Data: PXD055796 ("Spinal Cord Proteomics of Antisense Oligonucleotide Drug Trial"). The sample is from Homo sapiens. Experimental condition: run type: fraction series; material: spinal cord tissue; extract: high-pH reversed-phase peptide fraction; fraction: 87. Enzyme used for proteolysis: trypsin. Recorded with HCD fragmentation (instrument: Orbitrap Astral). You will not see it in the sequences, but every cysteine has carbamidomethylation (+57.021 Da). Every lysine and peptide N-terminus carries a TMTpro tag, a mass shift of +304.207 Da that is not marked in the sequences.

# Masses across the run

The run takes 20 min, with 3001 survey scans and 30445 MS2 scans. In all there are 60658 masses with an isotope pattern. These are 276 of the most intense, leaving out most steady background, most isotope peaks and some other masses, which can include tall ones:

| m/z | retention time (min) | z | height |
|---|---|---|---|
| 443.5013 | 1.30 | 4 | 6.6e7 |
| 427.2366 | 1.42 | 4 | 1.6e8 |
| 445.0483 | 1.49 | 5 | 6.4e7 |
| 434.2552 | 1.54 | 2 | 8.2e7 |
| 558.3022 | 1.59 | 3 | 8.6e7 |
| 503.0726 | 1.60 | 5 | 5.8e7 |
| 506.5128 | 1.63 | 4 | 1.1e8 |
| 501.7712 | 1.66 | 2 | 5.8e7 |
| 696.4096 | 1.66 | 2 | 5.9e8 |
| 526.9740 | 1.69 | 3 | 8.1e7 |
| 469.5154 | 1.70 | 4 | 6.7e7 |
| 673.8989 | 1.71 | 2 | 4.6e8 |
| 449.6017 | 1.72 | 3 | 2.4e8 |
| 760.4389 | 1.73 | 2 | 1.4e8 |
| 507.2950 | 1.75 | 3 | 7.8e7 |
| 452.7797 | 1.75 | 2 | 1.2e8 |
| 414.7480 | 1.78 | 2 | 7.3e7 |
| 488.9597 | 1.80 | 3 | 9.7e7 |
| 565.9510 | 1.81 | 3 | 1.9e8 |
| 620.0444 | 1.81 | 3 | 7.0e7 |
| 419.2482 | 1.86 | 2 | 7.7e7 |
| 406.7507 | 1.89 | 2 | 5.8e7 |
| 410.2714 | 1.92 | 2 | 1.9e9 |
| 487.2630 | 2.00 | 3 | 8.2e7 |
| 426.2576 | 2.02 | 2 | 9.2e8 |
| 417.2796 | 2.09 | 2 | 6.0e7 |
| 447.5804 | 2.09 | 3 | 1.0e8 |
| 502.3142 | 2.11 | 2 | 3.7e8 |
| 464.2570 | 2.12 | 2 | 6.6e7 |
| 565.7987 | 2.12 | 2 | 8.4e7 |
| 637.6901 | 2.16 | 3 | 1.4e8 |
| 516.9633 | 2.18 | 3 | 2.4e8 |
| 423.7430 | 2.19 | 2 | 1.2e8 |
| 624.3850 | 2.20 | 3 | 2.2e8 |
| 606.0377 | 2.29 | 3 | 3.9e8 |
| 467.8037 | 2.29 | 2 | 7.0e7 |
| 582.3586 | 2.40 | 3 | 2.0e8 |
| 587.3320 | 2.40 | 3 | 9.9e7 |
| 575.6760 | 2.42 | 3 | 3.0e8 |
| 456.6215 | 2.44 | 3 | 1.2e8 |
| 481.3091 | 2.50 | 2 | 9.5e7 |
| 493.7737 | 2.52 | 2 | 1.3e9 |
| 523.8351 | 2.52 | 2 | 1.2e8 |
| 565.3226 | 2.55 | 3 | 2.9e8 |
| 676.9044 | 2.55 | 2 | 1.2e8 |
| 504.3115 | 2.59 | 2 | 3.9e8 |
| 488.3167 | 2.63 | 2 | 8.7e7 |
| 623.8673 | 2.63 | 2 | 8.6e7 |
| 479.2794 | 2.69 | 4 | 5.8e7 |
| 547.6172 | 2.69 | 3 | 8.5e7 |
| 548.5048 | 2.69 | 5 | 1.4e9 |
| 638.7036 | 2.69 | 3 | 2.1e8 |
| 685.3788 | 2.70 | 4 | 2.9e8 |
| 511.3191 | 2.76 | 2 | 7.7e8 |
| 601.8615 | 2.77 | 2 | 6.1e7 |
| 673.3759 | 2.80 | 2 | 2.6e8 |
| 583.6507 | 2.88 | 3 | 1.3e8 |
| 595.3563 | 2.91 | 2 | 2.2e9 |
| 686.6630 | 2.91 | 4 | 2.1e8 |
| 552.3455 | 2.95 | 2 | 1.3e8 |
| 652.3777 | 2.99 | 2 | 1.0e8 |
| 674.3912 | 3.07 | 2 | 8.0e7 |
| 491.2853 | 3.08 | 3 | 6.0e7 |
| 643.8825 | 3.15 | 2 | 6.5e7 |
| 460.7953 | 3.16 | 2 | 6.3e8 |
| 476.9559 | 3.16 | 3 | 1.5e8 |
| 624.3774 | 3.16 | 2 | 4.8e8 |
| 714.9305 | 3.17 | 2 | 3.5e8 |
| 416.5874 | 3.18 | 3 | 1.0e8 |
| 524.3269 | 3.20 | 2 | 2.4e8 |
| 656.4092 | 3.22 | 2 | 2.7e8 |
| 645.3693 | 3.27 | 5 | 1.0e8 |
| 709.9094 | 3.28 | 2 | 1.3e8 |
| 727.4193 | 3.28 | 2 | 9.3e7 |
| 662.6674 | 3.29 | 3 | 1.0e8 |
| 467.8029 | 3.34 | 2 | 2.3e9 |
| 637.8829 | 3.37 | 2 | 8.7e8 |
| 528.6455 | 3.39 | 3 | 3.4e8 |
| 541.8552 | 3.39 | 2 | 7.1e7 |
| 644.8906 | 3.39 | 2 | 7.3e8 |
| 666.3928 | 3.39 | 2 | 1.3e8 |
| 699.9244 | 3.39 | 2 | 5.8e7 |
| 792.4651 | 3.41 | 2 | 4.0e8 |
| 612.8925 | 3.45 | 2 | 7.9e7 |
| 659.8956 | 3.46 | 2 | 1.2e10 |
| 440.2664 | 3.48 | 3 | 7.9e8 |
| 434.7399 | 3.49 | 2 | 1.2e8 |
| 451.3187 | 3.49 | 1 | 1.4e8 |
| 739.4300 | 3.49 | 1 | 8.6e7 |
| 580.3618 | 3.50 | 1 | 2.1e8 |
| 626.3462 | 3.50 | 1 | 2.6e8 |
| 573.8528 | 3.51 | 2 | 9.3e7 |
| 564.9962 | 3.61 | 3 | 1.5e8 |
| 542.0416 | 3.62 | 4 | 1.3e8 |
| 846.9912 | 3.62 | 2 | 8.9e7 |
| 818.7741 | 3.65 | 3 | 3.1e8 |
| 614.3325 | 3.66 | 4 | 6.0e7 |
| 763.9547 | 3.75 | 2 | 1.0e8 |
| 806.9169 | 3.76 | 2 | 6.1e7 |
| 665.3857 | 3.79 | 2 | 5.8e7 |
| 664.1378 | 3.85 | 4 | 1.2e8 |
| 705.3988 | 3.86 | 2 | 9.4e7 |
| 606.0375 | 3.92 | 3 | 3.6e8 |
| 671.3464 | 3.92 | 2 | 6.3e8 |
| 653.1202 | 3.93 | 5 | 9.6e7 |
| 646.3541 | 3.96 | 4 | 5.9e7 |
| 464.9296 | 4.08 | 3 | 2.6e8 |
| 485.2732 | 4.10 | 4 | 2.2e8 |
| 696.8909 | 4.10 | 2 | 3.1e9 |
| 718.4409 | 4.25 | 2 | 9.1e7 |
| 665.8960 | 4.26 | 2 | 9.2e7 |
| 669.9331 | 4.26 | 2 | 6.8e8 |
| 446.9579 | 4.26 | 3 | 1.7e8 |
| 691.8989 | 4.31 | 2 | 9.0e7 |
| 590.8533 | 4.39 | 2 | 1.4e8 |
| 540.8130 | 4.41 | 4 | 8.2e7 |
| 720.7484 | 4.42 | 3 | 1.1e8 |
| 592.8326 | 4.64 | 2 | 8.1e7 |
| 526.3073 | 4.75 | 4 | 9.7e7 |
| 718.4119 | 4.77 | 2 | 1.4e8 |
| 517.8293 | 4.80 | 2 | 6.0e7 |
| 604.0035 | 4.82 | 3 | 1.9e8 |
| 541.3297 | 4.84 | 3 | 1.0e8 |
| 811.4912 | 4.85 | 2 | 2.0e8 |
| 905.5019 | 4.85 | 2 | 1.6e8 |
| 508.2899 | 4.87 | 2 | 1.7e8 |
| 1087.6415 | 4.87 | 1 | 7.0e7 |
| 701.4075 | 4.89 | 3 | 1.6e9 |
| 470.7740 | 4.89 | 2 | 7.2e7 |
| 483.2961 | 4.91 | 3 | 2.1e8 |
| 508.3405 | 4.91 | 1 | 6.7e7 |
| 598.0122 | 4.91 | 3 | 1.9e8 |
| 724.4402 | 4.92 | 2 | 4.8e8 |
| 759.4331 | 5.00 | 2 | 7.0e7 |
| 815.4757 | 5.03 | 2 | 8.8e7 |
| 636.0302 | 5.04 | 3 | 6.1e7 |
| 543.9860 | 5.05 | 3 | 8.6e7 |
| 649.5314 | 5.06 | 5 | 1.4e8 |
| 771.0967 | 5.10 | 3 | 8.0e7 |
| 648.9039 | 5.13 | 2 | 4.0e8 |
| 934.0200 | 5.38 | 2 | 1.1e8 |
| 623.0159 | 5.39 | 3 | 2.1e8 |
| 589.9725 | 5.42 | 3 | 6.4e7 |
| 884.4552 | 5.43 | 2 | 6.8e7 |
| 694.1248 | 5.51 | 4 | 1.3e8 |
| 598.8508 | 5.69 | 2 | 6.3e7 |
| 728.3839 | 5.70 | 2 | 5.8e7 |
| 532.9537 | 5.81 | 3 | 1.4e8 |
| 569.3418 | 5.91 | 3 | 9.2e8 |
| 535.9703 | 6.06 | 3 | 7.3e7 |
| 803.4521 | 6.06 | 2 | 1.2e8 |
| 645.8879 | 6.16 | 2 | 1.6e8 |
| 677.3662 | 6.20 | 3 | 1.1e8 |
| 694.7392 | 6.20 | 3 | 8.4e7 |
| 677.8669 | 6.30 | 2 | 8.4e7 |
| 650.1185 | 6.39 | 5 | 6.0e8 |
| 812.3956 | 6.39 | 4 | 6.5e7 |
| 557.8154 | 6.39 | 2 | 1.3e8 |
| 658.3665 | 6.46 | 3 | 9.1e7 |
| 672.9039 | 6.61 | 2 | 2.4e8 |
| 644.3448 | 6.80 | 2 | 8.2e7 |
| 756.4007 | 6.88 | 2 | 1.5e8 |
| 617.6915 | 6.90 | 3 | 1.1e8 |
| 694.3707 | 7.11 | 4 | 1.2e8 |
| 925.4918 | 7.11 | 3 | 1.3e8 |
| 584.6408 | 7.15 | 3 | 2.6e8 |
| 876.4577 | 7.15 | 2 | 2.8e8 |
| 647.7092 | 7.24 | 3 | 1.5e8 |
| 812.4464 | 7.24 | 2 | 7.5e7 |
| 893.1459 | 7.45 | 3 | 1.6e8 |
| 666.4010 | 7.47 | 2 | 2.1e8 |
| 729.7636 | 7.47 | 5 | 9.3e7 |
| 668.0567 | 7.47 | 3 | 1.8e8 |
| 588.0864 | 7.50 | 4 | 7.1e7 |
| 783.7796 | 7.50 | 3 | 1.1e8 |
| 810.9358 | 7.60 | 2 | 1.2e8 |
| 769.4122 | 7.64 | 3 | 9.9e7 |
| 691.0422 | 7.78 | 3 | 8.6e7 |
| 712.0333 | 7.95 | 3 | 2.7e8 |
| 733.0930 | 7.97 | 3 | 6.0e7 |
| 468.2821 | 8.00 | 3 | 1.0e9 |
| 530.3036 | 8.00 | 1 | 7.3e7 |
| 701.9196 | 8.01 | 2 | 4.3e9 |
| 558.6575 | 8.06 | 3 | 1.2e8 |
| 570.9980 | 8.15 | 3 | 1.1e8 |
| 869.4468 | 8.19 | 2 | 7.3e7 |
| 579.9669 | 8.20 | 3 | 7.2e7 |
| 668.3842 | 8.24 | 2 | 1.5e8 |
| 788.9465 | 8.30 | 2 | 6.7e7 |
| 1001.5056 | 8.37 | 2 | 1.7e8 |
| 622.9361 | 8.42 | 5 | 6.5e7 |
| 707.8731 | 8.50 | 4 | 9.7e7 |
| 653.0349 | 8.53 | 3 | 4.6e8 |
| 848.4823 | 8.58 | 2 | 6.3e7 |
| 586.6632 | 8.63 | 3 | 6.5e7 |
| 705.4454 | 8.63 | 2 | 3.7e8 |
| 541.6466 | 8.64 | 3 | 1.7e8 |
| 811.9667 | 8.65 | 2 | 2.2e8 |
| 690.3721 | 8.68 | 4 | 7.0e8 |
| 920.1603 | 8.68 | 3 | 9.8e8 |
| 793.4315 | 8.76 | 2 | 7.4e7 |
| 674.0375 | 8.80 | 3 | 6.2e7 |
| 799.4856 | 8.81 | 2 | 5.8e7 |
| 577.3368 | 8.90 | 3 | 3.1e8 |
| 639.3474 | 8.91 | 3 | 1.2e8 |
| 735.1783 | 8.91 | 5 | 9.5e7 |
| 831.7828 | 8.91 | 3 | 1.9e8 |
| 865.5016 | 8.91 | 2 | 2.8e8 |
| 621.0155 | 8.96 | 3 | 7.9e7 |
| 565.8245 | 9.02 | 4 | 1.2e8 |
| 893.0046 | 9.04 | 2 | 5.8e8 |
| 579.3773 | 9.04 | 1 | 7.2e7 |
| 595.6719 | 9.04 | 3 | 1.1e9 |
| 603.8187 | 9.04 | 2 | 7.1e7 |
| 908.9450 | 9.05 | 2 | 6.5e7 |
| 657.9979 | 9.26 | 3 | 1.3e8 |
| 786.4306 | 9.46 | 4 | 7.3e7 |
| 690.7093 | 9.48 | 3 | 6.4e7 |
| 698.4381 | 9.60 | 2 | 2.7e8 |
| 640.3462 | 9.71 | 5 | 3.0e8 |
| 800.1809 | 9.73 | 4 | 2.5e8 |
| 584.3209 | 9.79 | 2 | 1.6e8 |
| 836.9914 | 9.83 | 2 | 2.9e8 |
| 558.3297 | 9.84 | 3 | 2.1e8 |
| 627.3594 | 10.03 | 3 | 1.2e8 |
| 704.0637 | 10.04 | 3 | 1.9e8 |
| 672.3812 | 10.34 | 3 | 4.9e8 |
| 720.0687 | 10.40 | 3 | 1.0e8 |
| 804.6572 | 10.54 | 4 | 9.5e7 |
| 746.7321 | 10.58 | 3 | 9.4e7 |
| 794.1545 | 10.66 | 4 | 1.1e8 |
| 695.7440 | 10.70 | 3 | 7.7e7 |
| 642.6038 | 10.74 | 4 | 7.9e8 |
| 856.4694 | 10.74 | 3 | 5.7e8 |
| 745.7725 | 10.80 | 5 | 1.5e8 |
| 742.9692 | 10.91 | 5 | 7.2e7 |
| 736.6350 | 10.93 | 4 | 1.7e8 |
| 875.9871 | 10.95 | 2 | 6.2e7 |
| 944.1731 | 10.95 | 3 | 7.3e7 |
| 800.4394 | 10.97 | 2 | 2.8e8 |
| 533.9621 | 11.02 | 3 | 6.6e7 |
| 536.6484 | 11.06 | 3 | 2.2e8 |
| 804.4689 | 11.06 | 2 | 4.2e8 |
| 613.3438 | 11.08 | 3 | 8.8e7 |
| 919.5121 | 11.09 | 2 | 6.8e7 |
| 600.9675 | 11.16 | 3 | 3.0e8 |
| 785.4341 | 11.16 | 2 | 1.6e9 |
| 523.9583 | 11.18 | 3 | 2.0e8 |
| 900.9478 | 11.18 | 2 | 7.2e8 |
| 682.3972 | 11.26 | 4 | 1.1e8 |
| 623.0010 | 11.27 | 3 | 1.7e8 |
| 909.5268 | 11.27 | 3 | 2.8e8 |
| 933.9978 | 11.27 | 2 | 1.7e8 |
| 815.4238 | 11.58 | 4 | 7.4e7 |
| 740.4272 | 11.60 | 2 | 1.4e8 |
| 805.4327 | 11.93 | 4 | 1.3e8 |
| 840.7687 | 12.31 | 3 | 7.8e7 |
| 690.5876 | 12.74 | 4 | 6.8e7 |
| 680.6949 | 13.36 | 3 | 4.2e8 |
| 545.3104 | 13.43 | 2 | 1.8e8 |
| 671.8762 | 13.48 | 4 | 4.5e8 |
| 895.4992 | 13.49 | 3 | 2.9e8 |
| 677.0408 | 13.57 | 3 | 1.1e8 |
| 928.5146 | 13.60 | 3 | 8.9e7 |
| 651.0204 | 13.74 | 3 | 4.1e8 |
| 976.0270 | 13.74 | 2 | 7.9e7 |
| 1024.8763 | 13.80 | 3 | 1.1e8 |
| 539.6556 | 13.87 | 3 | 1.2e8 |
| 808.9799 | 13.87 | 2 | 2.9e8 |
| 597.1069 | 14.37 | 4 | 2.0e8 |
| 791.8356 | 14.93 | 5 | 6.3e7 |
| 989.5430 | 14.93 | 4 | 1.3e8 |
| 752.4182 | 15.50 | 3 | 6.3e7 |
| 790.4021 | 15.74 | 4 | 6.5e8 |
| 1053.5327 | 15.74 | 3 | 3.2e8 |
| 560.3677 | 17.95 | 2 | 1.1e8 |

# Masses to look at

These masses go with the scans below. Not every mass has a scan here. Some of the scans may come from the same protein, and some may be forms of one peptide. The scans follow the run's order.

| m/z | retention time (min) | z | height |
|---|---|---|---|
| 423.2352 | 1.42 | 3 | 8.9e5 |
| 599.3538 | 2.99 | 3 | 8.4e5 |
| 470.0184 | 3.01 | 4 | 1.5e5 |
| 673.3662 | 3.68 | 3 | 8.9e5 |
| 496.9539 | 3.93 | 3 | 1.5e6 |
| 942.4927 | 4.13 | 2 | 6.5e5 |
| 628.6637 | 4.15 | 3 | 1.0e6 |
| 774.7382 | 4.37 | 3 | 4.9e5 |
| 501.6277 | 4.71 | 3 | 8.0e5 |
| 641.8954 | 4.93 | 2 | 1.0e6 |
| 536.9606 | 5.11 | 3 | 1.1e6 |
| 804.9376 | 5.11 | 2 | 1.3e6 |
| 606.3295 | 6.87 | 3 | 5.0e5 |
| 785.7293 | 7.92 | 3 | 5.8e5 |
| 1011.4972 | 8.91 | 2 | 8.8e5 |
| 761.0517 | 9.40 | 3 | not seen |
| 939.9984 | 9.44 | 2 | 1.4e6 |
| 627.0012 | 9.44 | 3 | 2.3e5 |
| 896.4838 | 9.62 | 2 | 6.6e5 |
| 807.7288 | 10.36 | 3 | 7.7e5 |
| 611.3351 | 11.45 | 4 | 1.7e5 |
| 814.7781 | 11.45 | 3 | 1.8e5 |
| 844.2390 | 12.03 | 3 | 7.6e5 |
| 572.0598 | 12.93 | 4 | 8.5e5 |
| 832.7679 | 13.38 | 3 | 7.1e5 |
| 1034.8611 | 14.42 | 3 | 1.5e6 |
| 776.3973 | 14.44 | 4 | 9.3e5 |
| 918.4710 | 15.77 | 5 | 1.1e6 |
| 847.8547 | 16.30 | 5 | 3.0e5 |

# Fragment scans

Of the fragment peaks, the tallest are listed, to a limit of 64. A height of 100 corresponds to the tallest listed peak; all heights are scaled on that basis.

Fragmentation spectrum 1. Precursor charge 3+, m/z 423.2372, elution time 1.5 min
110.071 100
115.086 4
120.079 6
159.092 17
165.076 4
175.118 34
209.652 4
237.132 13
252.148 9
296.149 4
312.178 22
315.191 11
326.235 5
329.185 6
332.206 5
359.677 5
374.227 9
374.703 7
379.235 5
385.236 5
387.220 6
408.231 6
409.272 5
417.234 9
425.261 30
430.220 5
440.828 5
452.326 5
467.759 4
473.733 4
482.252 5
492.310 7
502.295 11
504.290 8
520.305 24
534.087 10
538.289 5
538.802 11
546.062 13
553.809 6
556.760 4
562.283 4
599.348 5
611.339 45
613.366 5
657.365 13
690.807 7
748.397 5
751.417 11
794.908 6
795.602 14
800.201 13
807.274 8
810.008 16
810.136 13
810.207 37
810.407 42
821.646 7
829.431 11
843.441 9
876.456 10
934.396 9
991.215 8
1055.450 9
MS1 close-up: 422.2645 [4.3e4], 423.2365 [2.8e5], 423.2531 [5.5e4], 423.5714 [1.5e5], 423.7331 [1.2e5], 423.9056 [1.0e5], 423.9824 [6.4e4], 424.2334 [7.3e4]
Candidate sequences:
1. SQHWLHR | 99%
From: G-patch domain and KOW motifs-containing protein (GPKOW, Q92917)
Fragment annotation: {"110.07": "imm H", "159.09": "imm W", "175.12": "y1", "312.18": "y2", "329.19": "b3²⁺", "374.70": "y5²⁺", "408.23": "y3-NH3", "417.23": "parent-H2O³⁺", "425.26": "y3", "430.22": "y6-NH3²⁺", "492.31": "a2", "502.30": "b2-H2O", "520.31": "b2", "538.29": "b6-H2O²⁺", "611.34": "y4", "657.37": "b3", "748.40": "y5", "843.44": "b4", "876.46": "y6"}

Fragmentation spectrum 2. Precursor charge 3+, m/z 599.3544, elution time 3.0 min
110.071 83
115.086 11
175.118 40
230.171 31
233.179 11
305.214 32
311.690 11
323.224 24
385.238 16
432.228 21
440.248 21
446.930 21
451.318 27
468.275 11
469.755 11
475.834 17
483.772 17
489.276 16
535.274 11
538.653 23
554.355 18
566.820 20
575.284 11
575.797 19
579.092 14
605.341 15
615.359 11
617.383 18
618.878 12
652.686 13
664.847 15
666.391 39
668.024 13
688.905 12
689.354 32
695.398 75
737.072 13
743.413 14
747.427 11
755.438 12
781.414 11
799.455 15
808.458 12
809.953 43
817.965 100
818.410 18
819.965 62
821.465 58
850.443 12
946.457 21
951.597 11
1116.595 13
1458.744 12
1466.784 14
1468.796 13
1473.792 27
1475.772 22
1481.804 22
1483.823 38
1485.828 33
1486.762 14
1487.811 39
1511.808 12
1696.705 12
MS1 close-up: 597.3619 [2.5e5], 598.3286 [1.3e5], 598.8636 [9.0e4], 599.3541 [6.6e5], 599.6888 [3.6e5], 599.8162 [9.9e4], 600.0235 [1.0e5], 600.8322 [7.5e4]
Candidate sequences:
1. KLQEAESNLR | 90%
From: Rho GTPase-activating protein 45 (ARHGAP45, Q92619)
Fragment annotation: {"175.12": "y1", "305.21": "cleaved tag", "489.28": "y4", "554.36": "b4²⁺", "688.91": "b7-H2O²⁺", "689.35": "y6", "946.46": "y8"}

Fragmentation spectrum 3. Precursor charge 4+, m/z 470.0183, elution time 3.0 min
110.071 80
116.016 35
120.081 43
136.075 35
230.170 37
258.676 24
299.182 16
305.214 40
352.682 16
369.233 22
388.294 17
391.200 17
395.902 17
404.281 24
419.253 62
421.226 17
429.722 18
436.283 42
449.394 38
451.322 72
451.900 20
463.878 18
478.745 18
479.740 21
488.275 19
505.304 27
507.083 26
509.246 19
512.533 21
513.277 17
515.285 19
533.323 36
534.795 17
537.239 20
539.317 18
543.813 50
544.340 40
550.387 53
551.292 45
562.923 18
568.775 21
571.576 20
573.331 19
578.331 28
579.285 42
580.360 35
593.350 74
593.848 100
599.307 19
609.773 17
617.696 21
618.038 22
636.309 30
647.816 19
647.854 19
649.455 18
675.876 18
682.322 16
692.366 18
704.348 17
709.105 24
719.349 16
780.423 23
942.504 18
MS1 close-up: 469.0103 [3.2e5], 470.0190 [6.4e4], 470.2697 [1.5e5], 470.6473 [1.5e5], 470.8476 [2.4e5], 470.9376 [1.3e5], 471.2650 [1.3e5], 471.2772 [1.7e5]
Candidate sequences:
1. NCLVGENHVVK | 99%
From: Tyrosine-protein kinase ABL2 (ABL2, P42684)
Fragment annotation: {"110.07": "imm H", "305.21": "cleaved tag", "395.90": "y8³⁺", "419.25": "b1", "451.32": "y1", "543.81": "y7²⁺", "550.39": "y2", "551.29": "a2", "579.29": "b2", "593.35": "y8²⁺", "593.85": "y8²⁺+i", "649.46": "y3", "692.37": "b3"}

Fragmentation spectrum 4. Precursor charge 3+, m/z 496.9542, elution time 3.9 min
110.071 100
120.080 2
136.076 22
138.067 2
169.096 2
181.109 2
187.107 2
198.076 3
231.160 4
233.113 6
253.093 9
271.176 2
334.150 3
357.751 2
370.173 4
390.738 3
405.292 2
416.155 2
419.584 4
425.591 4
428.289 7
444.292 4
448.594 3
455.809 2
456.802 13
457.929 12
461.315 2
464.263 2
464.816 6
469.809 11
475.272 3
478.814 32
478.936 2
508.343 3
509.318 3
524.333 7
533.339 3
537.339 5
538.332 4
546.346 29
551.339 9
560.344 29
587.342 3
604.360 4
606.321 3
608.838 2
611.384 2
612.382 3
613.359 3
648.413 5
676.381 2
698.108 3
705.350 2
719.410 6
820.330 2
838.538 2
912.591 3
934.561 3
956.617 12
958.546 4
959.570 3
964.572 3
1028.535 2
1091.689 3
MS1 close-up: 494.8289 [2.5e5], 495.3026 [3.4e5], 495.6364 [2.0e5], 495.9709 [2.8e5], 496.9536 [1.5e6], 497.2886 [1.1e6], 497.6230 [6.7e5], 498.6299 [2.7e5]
Candidate sequences:
1. RPAILTYHDV | 90%
From: Protein NDRG2 (NDRG2, Q9UN36) (or a close relative)
Fragment annotation: {"110.07": "imm H", "136.08": "imm Y", "169.10": "internal-PA", "231.16": "b1²⁺", "233.11": "y2", "253.09": "internal-HD", "271.18": "b2-NH3²⁺", "370.17": "y3", "416.16": "internal-YHD", "428.29": "b5²⁺", "461.32": "b1", "469.81": "b6-H2O²⁺", "478.81": "b6²⁺", "551.34": "b7-H2O²⁺", "560.34": "b7²⁺", "611.38": "b3-H2O", "612.38": "b3-NH3", "838.54": "b5-NH3", "956.62": "b6", "1028.54": "y9"}

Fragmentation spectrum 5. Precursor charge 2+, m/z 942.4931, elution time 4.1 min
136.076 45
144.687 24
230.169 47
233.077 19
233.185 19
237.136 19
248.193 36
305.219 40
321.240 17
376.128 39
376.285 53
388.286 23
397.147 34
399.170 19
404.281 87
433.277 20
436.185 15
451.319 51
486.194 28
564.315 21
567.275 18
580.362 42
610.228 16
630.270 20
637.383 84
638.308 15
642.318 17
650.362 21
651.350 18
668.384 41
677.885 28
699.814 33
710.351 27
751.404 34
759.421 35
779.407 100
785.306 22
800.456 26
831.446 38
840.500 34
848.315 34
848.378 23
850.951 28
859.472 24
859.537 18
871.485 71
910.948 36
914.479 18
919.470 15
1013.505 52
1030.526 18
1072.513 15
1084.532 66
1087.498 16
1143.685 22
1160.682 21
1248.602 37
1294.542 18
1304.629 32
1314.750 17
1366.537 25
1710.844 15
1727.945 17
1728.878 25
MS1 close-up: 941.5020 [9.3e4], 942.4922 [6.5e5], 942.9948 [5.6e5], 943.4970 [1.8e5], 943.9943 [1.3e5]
Candidate sequences:
1. VCSQYAAYGEK | 99%
From: Vitamin D-binding protein (GC, P02774)
Fragment annotation: {"136.08": "imm Y", "376.13": "internal-CSQ", "376.29": "a1", "404.28": "b1", "451.32": "y1", "564.32": "b2", "580.36": "y2", "637.38": "y3", "651.35": "b3", "779.41": "b4", "800.46": "y4", "871.49": "y5", "1013.51": "b6", "1084.53": "b7", "1304.63": "b9"}

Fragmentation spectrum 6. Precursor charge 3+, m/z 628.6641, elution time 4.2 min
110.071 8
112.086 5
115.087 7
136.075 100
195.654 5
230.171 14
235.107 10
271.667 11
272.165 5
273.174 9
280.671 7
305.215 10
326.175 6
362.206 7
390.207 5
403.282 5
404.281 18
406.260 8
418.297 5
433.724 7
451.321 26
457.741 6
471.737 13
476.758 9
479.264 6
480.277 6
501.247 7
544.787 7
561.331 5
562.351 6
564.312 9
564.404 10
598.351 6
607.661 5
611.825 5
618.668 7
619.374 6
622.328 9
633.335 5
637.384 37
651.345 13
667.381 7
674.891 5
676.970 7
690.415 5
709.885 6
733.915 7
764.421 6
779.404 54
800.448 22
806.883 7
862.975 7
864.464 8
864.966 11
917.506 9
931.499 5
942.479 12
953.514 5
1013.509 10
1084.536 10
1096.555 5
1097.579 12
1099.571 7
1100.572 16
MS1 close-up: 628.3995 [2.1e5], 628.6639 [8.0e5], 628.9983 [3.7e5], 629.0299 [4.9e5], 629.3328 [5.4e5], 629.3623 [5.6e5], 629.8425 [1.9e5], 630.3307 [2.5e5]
Same neutral mass as scan 5, in a different charge state and at about the same time. Recurring here: that scan's b2, b3, b4, b6, b7, y1, y3 and y4.
Candidate sequences:
1. VCSQYAAYGEK | 99%
From: Vitamin D-binding protein (GC, P02774)
Fragment annotation: {"136.08": "imm Y", "235.11": "internal-YA", "305.22": "cleaved tag", "404.28": "b1", "451.32": "y1", "544.79": "y7-NH3²⁺", "562.35": "y2-H2O", "564.31": "b2", "619.37": "y3-H2O", "633.34": "b3-H2O", "637.38": "y3", "651.35": "b3", "779.40": "b4", "800.45": "y4", "942.48": "b5", "1013.51": "b6", "1084.54": "b7"}

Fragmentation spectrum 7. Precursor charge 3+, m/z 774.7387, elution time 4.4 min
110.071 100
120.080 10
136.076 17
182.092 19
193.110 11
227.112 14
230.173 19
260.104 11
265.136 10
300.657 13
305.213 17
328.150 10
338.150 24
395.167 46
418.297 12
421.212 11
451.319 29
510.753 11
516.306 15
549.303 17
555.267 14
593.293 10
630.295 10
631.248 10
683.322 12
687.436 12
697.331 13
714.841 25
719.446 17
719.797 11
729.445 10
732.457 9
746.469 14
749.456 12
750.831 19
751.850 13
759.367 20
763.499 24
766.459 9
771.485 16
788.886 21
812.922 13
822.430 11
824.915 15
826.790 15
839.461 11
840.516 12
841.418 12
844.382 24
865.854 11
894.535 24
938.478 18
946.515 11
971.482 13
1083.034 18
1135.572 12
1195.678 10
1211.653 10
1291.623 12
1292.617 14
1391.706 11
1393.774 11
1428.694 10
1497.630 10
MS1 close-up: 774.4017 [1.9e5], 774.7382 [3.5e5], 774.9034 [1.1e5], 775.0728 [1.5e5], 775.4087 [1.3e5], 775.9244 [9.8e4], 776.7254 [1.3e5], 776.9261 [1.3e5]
Candidate sequences:
1. ETYGSGTQYHMQLAK | 90%
From: Vacuolar protein-sorting-associated protein 36 (VPS36, Q86VN1)
Fragment annotation: {"110.07": "imm H", "136.08": "imm Y", "305.21": "cleaved tag", "451.32": "y1", "516.31": "y6²⁺", "714.84": "b10²⁺", "746.47": "y4-NH3", "763.50": "y4", "812.92": "y12²⁺", "844.38": "b12²⁺", "894.54": "y5", "1291.62": "b9", "1292.62": "b9+i", "1428.69": "b10"}

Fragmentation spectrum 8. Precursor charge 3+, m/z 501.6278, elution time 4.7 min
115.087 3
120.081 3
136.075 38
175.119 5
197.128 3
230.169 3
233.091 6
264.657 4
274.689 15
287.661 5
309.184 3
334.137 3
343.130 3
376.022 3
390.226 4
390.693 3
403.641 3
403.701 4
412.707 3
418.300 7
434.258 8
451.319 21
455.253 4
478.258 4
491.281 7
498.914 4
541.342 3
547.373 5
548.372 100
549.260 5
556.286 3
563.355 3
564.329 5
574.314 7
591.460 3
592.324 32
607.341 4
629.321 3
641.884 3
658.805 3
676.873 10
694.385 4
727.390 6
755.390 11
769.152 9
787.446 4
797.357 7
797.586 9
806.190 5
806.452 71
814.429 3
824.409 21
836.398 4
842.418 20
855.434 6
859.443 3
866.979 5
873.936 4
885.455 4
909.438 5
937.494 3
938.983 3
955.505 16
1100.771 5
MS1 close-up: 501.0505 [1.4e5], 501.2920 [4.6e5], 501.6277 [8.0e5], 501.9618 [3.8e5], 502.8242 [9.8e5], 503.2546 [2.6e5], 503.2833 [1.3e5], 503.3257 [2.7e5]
Candidate sequences:
1. EGTYSLPK | 99%
From: Ganglioside GM2 activator (GM2A, P17900)
Fragment annotation: {"136.08": "imm Y", "274.69": "y2²⁺", "434.26": "b1", "451.32": "y1", "491.28": "b2", "548.37": "y2", "564.33": "a3", "574.31": "b3-H2O", "592.32": "b3", "727.39": "a4", "755.39": "b4", "814.43": "a5", "824.41": "b5-H2O", "842.42": "b5", "937.49": "b6-H2O", "955.51": "b6"}

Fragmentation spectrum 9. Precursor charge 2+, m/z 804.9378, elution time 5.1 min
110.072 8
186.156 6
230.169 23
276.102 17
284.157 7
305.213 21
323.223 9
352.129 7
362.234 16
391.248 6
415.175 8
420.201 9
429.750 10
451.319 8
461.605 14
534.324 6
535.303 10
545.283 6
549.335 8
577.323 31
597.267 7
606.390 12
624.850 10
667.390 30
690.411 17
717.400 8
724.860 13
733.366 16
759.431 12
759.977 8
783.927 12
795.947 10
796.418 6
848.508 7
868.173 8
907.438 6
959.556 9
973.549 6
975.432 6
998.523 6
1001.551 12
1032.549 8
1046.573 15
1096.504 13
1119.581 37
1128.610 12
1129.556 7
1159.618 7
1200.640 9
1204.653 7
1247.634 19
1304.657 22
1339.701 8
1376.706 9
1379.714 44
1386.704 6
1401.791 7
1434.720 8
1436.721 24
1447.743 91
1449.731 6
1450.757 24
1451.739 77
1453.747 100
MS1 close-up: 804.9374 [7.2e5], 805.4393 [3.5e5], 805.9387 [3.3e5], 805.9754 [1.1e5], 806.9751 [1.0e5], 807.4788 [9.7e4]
Candidate sequences:
1. GQSISVTSIRPC | 99%
From: Complement component C7 (C7, P10643)
Fragment annotation: {"276.10": "y2", "305.21": "cleaved tag", "362.23": "b1", "415.18": "y3-NH3", "545.28": "y4", "549.34": "a3", "577.32": "b3", "667.39": "b10²⁺", "690.41": "b4", "733.37": "y6", "759.43": "b5-H2O", "795.95": "parent-H2O²⁺", "796.42": "parent-NH3²⁺", "959.56": "b7-H2O", "1032.55": "y9", "1046.57": "b8-H2O", "1119.58": "y10", "1247.63": "y11"}

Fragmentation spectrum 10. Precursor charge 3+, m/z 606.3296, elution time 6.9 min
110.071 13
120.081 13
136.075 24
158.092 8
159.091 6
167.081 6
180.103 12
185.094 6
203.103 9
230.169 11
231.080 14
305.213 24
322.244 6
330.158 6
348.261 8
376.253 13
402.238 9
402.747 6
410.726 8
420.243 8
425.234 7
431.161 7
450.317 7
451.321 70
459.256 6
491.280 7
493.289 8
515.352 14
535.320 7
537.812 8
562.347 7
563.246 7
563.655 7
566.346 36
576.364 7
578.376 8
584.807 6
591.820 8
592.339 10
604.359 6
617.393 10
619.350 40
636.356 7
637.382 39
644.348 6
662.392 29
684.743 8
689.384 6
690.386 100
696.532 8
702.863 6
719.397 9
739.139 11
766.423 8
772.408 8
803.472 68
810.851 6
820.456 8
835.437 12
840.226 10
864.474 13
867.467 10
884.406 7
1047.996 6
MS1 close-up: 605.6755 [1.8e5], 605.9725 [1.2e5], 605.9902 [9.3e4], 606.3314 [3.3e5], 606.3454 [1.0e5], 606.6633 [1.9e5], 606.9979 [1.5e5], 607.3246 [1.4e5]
Candidate sequences:
1. AWGAIM[+15.9949]TEADK | 99%
From: Protein kinase C and casein kinase substrate in neurons protein 1 (PACSIN1, Q9BY11)
Fragment annotation: {"159.09": "imm W", "305.21": "cleaved tag", "376.25": "b1", "425.23": "y5-H2O²⁺", "451.32": "y1", "566.35": "y2", "619.35": "b3", "637.38": "y3", "662.39": "a4", "690.39": "b4", "766.42": "y4", "803.47": "b5", "867.47": "y5"}

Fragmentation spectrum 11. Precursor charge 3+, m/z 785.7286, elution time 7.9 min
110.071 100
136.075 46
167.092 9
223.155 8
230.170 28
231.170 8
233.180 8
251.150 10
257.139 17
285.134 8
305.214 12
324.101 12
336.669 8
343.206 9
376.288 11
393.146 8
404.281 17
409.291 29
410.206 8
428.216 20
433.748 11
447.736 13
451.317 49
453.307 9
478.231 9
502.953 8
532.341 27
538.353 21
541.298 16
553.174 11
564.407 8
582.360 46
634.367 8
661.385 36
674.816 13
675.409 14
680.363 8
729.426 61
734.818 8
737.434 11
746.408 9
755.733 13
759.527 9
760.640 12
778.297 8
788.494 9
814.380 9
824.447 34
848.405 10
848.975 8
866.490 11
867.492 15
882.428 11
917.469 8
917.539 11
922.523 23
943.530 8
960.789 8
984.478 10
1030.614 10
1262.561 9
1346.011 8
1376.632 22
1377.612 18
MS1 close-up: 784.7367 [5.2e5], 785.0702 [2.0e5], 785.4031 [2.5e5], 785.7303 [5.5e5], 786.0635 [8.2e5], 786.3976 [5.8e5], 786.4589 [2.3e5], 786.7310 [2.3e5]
Candidate sequences:
1. VQEYCYDNIHFMK | 99%
From: eIF5-mimic protein 1 (BZW2, Q9Y6E2)
Fragment annotation: {"110.07": "imm H", "136.08": "imm Y", "223.16": "internal-IH-CO", "251.15": "internal-IH", "257.14": "internal-HF-CO", "285.13": "internal-HF", "305.21": "cleaved tag", "324.10": "internal-YC", "376.29": "a1", "404.28": "b1", "433.75": "y4²⁺", "451.32": "y1", "532.34": "b2", "553.17": "internal-CYDN", "582.36": "y2", "661.39": "b3", "729.43": "y3", "824.45": "b4", "866.49": "y4", "984.48": "b5", "1262.56": "b7", "1376.63": "b8"}

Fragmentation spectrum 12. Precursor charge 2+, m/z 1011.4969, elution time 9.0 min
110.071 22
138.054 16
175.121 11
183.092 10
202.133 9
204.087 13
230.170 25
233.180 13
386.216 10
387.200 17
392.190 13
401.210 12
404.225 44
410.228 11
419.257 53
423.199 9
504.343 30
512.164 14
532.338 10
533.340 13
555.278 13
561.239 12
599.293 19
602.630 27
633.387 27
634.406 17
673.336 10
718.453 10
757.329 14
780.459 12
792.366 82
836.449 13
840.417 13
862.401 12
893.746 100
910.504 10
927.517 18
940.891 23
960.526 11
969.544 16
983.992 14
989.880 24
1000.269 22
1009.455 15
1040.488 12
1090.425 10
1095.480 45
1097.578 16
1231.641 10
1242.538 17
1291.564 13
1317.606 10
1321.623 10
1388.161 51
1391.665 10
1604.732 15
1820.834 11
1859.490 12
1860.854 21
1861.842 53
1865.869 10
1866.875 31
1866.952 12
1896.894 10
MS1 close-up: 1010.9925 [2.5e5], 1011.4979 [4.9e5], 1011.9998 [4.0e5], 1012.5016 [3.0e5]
Candidate sequences:
1. NITFFSTN[+0.9840]CVEGTAR | 98%
From: Sodium/potassium-transporting ATPase subunit alpha-3 (ATP1A3, P13637)
Fragment annotation: {"175.12": "y1", "386.22": "y4-H2O", "387.20": "y4-NH3", "404.23": "y4", "419.26": "b1", "504.34": "a2", "532.34": "b2", "633.39": "b3", "780.46": "b4", "792.37": "y7", "910.50": "b5-NH3", "927.52": "b5", "1095.48": "y10", "1097.58": "b7-H2O", "1242.54": "y11"}

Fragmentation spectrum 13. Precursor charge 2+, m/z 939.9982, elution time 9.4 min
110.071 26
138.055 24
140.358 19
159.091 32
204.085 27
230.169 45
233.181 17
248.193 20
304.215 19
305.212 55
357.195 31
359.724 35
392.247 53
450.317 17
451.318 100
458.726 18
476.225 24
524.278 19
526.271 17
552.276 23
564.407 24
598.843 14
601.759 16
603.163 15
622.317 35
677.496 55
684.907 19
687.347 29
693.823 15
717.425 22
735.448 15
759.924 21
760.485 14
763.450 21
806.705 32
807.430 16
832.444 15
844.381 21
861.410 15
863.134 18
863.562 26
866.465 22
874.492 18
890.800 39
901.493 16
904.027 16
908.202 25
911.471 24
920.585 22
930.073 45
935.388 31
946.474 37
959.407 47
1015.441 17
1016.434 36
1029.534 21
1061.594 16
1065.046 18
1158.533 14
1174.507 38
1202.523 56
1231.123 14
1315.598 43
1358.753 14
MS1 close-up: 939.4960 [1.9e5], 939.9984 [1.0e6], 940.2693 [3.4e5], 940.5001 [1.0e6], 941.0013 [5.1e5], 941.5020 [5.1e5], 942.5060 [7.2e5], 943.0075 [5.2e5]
Candidate sequences:
1. SCYEDGWLIK | 99%
From: Glycine cleavage system H protein, mitochondrial (GCSH, P23434)
Fragment annotation: {"159.09": "imm W", "305.21": "cleaved tag", "392.25": "b1", "451.32": "y1", "524.28": "a2", "552.28": "b2", "564.41": "y2", "677.50": "y3", "687.35": "a3", "844.38": "b4", "863.56": "y4", "920.59": "y5", "959.41": "b5", "1016.43": "b6", "1174.51": "a7", "1202.52": "b7", "1315.60": "b8"}

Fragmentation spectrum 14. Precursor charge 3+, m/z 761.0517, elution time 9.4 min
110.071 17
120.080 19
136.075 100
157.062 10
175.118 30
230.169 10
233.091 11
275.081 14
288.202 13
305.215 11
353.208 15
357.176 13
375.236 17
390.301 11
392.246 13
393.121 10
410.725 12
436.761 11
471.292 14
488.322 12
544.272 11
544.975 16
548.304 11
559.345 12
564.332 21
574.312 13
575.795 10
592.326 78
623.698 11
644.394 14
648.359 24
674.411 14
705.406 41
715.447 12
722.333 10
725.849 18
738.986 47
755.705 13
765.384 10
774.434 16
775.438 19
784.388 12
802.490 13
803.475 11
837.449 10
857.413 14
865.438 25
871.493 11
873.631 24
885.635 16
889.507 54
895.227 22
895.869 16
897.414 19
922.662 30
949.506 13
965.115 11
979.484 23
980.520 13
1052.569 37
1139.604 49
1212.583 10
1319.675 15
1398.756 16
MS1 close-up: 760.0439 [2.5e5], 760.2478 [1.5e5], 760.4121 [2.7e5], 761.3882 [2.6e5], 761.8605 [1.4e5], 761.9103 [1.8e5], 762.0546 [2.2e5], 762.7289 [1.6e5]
Candidate sequences:
1. GTEICNYSYSSNILSIR | 99%
From: WD repeat domain phosphoinositide-interacting protein 1 (WIPI1, Q5MNZ9)
Fragment annotation: {"136.08": "imm Y", "175.12": "y1", "275.08": "internal-CN", "288.20": "y2", "305.22": "cleaved tag", "375.24": "y3", "471.29": "y4-NH3", "488.32": "y4", "564.33": "a3", "574.31": "b3-H2O", "592.33": "b3", "705.41": "b4", "715.45": "y6", "802.49": "y7", "837.45": "a5", "865.44": "b5", "871.49": "y8-H2O", "889.51": "y8", "979.48": "b6", "1052.57": "y9", "1139.60": "y10"}

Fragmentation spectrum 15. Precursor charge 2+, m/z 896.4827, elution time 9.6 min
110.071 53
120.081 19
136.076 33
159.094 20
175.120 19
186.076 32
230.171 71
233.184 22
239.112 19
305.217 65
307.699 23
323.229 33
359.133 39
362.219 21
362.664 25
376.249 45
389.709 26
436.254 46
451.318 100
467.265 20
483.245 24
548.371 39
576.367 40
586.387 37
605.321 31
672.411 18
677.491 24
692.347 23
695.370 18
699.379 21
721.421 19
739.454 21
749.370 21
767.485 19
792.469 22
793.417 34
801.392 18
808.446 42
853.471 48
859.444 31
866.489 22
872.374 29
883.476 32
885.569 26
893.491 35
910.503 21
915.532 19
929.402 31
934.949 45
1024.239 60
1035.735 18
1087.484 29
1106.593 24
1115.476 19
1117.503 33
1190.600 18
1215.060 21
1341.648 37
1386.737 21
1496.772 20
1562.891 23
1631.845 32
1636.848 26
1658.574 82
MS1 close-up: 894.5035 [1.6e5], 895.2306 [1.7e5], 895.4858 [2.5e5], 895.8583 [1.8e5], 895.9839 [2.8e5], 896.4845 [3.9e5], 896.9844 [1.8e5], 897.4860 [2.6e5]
Candidate sequences:
1. CYEDGWLIK | 30%
From: Glycine cleavage system H protein, mitochondrial (GCSH, P23434), if the peptide is right
Fragment annotation: {"136.08": "imm Y", "159.09": "imm W", "305.22": "cleaved tag", "451.32": "y1", "677.49": "y3", "872.37": "b4", "929.40": "b5", "1087.48": "a6", "1115.48": "b6", "1341.65": "b8"}

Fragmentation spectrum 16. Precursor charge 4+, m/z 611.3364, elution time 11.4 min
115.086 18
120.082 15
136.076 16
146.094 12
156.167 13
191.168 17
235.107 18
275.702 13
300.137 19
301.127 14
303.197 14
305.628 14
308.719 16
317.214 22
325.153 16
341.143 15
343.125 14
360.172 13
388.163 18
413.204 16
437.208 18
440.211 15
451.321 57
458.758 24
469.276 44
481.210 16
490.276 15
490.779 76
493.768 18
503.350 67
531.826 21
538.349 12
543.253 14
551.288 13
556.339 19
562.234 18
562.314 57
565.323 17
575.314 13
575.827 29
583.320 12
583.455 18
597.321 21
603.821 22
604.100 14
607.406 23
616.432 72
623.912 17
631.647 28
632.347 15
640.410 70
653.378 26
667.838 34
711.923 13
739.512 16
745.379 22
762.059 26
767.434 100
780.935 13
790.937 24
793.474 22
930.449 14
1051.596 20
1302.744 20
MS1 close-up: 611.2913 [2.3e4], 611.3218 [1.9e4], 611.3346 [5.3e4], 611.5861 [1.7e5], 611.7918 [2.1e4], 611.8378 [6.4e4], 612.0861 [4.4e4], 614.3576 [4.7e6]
Candidate sequences:
1. VVLMQCNIESVEEGVK | 90%
From: Nuclear receptor-binding protein (NRBP1, Q9UHY1)
Fragment annotation: {"275.70": "y2²⁺", "451.32": "y1", "503.35": "b2", "607.41": "y3", "616.43": "b3", "1051.60": "y7"}

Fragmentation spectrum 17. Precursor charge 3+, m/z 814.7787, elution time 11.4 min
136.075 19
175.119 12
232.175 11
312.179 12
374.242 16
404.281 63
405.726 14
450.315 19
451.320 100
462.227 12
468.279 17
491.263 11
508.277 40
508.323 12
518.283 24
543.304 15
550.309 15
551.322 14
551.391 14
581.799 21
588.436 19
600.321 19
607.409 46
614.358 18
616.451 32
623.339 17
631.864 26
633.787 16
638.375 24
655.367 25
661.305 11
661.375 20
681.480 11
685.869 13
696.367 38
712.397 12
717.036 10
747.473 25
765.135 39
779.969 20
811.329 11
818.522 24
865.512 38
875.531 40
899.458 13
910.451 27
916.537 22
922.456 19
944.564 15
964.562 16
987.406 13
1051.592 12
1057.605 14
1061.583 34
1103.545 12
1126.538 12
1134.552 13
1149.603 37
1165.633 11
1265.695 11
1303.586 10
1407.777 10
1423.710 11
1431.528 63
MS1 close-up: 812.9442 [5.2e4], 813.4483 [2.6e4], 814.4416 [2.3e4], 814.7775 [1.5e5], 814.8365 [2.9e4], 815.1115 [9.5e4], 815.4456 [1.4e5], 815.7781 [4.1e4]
The same neutral mass as scan 16, in a different charge state and at about the same time. Shared peaks include scan 16's y1, y3 and y7.
Candidate sequences:
1. VVLMQCNIESVEEGVK | 99%
From: Nuclear receptor-binding protein (NRBP1, Q9UHY1)
Fragment annotation: {"404.28": "b1", "451.32": "y1", "588.44": "a3", "607.41": "y3", "747.47": "b4", "875.53": "b5", "964.56": "y6", "1051.59": "y7", "1149.60": "b7"}

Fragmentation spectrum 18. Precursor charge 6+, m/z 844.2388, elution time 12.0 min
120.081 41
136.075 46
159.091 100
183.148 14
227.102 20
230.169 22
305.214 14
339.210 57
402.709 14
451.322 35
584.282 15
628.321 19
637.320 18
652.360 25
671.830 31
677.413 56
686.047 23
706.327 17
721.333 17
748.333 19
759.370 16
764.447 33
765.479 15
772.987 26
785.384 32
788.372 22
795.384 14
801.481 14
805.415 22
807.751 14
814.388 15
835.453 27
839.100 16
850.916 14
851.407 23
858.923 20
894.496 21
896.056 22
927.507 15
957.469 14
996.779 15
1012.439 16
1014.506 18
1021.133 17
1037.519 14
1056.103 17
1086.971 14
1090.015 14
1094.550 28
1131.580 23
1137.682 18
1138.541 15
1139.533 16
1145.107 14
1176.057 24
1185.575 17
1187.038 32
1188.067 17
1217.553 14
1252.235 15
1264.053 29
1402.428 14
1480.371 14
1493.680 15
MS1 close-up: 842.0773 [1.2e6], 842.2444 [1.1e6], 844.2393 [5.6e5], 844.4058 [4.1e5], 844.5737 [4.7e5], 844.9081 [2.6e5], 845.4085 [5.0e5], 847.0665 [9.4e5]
Candidate sequences: unknown

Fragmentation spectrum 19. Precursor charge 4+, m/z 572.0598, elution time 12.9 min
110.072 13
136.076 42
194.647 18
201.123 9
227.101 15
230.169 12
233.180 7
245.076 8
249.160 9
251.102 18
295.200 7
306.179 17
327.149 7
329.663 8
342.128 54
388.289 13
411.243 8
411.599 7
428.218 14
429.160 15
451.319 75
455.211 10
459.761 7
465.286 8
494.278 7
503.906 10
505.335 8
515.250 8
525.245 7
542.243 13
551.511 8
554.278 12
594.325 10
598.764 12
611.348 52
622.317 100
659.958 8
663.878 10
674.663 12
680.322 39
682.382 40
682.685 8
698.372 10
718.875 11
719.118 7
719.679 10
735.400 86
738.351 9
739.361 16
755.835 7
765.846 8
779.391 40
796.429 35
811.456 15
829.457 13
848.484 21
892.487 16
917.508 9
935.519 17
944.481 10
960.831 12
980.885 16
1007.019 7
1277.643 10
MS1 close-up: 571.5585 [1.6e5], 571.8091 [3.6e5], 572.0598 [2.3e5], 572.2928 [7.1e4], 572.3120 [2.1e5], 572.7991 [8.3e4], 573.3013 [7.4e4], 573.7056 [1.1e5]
Candidate sequences:
1. GMELLSPEDLVNACK as its M+1 isotope | 99%
From: Vacuolar protein-sorting-associated protein 36 (VPS36, Q86VN1)
Fragment annotation: {"201.12": "internal-LS", "227.10": "internal-PE", "245.08": "internal-ED", "306.18": "y2²⁺", "342.13": "internal-PED", "429.16": "internal-SPED", "451.32": "y1", "455.21": "internal-PEDL", "465.29": "a2", "554.28": "internal-PEDLV", "594.33": "a3", "611.35": "y2", "622.32": "b3", "682.38": "y3", "718.88": "y10²⁺", "735.40": "b4", "796.43": "y4", "848.48": "b5", "917.51": "b6-H2O", "935.52": "b6"}

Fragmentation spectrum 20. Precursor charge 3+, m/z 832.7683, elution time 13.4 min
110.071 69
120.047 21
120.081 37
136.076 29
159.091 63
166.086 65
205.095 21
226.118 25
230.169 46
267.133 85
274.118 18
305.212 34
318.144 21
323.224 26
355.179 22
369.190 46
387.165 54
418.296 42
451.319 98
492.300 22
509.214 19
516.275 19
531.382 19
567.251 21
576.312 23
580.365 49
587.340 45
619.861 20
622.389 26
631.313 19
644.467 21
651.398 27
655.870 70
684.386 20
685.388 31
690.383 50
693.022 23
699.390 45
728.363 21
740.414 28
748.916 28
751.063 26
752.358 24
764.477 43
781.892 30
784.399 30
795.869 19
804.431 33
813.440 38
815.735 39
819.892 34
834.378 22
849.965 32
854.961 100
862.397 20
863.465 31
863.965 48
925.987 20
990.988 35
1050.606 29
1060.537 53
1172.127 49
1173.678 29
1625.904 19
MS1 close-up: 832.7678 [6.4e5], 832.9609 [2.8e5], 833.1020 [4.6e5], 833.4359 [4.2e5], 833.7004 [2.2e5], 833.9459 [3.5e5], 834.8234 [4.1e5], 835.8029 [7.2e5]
Candidate sequences:
1. ILLDQGQTHSVETPYGSVTF | 99%
From: Protein NDRG2 (NDRG2, Q9UN36)
Fragment annotation: {"110.07": "imm H", "120.08": "imm F", "136.08": "imm Y", "166.09": "y1", "267.13": "y2", "305.21": "cleaved tag", "318.14": "internal-PYG", "418.30": "b1", "531.38": "b2", "644.47": "b3", "655.87": "b9²⁺", "690.38": "b10-H2O²⁺", "699.39": "b10²⁺", "740.41": "b11-NH3²⁺", "748.92": "b11²⁺", "752.36": "y7-H2O", "804.43": "b12-H2O²⁺", "813.44": "b12²⁺", "854.96": "b13-H2O²⁺", "863.97": "b13²⁺", "1173.68": "b8"}

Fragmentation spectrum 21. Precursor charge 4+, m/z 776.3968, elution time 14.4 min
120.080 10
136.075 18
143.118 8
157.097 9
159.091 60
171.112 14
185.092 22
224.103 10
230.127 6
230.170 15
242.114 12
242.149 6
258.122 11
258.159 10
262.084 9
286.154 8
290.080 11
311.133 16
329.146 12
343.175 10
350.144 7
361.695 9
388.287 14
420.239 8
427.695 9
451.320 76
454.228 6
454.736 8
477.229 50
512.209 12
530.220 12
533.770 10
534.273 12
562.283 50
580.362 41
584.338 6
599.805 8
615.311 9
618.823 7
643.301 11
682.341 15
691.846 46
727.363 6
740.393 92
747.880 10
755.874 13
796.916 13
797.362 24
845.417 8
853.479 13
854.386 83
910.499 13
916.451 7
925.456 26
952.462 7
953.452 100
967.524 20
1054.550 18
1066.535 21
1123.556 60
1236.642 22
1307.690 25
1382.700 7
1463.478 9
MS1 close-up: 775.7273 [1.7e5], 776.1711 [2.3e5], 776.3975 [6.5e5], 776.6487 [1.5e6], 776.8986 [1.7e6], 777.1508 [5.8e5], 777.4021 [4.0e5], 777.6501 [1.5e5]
Candidate sequences:
1. DFDDGVLGLAWVGAPSGSSGGICEK | 99%
From: Disintegrin and metalloproteinase domain-containing protein 10 (ADAM10, O14672)
Fragment annotation: {"120.08": "imm F", "143.12": "internal-LG-CO", "157.10": "internal-GV", "159.09": "imm W", "171.11": "internal-LG", "185.09": "internal-PS", "224.10": "internal-PSG-H2O", "230.13": "internal-AW-CO", "242.11": "internal-PSG", "242.15": "internal-GLA", "258.12": "internal-AW", "258.16": "internal-WV-CO", "262.08": "internal-CE-CO", "286.15": "internal-WV", "290.08": "internal-CE", "329.15": "internal-PSGS", "343.18": "internal-WVG", "361.70": "y3-H2O²⁺", "420.24": "b1", "451.32": "y1", "562.28": "y8-H2O²⁺", "580.36": "y2", "599.81": "y9²⁺", "682.34": "b3", "691.85": "y11²⁺", "727.36": "y12²⁺", "740.39": "y3", "755.87": "y13²⁺", "797.36": "b4", "853.48": "y4", "854.39": "b5", "910.50": "y5", "925.46": "y16-NH3²⁺", "953.45": "b6", "967.52": "y6", "1054.55": "y7", "1066.54": "b7", "1123.56": "b8", "1236.64": "b9", "1307.69": "b10", "1382.70": "y11"}

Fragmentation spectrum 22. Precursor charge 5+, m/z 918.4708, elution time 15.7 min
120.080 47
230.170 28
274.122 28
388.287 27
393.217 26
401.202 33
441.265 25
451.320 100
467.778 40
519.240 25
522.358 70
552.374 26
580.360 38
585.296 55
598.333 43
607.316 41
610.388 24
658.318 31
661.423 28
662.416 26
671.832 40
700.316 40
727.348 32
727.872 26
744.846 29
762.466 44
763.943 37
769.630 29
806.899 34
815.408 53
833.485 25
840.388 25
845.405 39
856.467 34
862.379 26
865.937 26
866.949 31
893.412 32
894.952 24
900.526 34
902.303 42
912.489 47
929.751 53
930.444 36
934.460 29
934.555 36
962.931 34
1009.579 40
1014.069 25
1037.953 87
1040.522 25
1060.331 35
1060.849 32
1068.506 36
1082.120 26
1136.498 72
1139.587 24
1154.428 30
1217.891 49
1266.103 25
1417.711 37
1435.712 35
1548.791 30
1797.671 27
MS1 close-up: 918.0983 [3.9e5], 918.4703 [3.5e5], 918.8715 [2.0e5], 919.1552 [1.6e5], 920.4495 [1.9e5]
Candidate sequences:
1. HEWVTTENGIGTVGISN[+0.9840]FAQEALGDVVYCSLPEVGTK as its M+1 isotope | 25%
2. HEWVTTENGIGTVGISNFAQEALGDVVYCSLPEVGTK as its M+2 isotope | 15%
3. HEWVTTEN[+0.9840]GIGTVGISNFAQEALGDVVYCSLPEVGTK as its M+1 isotope | 15%
4. HEWVTTENGIGTVGISNFAQ[+0.9840]EALGDVVYCSLPEVGTK as its M+1 isotope | 5%
From: Glycine cleavage system H protein, mitochondrial (GCSH, P23434), if the peptide is right
Fragment annotation (best match): {"120.08": "imm F", "451.32": "y1", "467.78": "y6²⁺", "552.37": "y2", "585.30": "b7-H2O²⁺", "727.87": "b10-NH3²⁺", "806.90": "b12-NH3²⁺", "815.41": "b12²⁺", "856.47": "b4", "934.56": "y6"}

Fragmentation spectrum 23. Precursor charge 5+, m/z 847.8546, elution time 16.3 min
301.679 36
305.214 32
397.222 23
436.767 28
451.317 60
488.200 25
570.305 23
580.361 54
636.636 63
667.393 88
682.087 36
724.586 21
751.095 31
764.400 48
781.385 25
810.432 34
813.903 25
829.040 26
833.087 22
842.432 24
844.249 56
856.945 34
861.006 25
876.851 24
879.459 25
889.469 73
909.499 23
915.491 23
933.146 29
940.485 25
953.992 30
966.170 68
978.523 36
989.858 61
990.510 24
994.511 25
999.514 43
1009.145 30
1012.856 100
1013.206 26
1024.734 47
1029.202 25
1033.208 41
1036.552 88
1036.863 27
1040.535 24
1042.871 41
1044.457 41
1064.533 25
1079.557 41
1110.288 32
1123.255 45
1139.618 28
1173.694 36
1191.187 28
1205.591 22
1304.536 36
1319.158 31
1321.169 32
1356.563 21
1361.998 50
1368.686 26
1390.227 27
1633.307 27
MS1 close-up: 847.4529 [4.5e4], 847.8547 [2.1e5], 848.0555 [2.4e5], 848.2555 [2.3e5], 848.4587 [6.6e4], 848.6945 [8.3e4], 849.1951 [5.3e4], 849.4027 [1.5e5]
Candidate sequences:
1. VFDSGVMVIELQSHKEEEMVASALETVSEK as its M+1 isotope | 90%
From: Vacuolar protein-sorting-associated protein 36 (VPS36, Q86VN1)
Fragment annotation: {"305.21": "cleaved tag", "451.32": "y1", "580.36": "y2", "667.39": "y3", "810.43": "b5", "844.25": "parent-NH3⁵⁺", "889.47": "b18³⁺", "909.50": "b6", "915.49": "b14-NH3²⁺", "933.15": "b19³⁺", "966.17": "b20³⁺", "978.52": "y6-H2O", "989.86": "b21³⁺", "1040.54": "b7", "1123.26": "b25³⁺", "1139.62": "b8", "1390.23": "b19-H2O²⁺"}

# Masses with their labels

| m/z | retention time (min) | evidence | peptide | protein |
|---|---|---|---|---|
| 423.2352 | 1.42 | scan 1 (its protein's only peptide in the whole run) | SQHWLHR | GPKOW (rests on one peptide) |
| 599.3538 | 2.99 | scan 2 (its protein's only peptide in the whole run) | KLQEAESNLR | ARHGAP45 (rests on one peptide) |
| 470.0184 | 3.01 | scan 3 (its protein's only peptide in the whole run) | NCLVGENHVVK | ABL2 (rests on one peptide) |
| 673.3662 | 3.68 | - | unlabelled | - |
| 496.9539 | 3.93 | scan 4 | RPAILTYHDV | NDRG2 (or a close relative) |
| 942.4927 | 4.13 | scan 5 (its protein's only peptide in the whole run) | VCSQYAAYGEK | GC (rests on one peptide) |
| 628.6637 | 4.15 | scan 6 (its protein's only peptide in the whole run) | VCSQYAAYGEK | GC (rests on one peptide) |
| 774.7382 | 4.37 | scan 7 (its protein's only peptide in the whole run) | ETYGSGTQYHMQLAK | VPS36 (rests on one peptide) |
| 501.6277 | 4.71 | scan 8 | EGTYSLPK | GM2A |
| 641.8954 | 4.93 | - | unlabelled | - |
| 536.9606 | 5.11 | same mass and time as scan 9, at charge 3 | GQSISVTSIRPC | C7 |
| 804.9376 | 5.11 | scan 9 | GQSISVTSIRPC | C7 |
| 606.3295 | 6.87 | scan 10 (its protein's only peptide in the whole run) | AWGAIM[+15.9949]TEADK | PACSIN1 (rests on one peptide) |
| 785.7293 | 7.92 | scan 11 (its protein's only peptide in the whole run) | VQEYCYDNIHFMK | BZW2 (rests on one peptide) |
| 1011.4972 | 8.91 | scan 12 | NITFFSTN[+0.9840]CVEGTAR | ATP1A3 |
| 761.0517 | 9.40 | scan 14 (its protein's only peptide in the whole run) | GTEICNYSYSSNILSIR | WIPI1 (rests on one peptide) |
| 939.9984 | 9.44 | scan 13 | SCYEDGWLIK | GCSH |
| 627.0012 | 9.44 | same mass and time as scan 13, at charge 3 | SCYEDGWLIK | GCSH |
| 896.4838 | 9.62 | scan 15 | CYEDGWLIK (only a guess) | GCSH, if the peptide is right |
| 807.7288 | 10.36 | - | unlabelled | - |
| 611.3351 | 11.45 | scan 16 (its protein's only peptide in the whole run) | VVLMQCNIESVEEGVK | NRBP1 (rests on one peptide) |
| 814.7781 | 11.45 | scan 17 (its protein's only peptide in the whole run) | VVLMQCNIESVEEGVK | NRBP1 (rests on one peptide) |
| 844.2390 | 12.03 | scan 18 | unlabelled | - |
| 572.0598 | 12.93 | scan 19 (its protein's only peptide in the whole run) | GMELLSPEDLVNACK as its M+1 isotope | VPS36 (rests on one peptide) |
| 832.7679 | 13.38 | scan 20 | ILLDQGQTHSVETPYGSVTF | NDRG2 |
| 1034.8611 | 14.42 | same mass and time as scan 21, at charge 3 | DFDDGVLGLAWVGAPSGSSGGICEK | ADAM10 |
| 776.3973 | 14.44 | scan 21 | DFDDGVLGLAWVGAPSGSSGGICEK | ADAM10 |
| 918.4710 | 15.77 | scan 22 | HEWVTTENGIGTVGISN[+0.9840]FAQEALGDVVYCSLPEVGTK as its M+1 isotope (only a guess) | GCSH, if the peptide is right |
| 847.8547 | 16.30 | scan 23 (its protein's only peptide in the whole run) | VFDSGVMVIELQSHKEEEMVASALETVSEK as its M+1 isotope | VPS36 (rests on one peptide) |

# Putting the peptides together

- Scans 4 and 20: 2 peptides of Protein NDRG2 (NDRG2, Q9UN36). These scans cover residues 33-52 and 62-71 of its 371 residues. 1 of the peptides could also come from a close relative.
- Scans 7, 19 and 23: 3 peptides of Vacuolar protein-sorting-associated protein 36 (VPS36, Q86VN1). These scans cover residues 233-247, 278-292 and 305-334 of its 386 residues.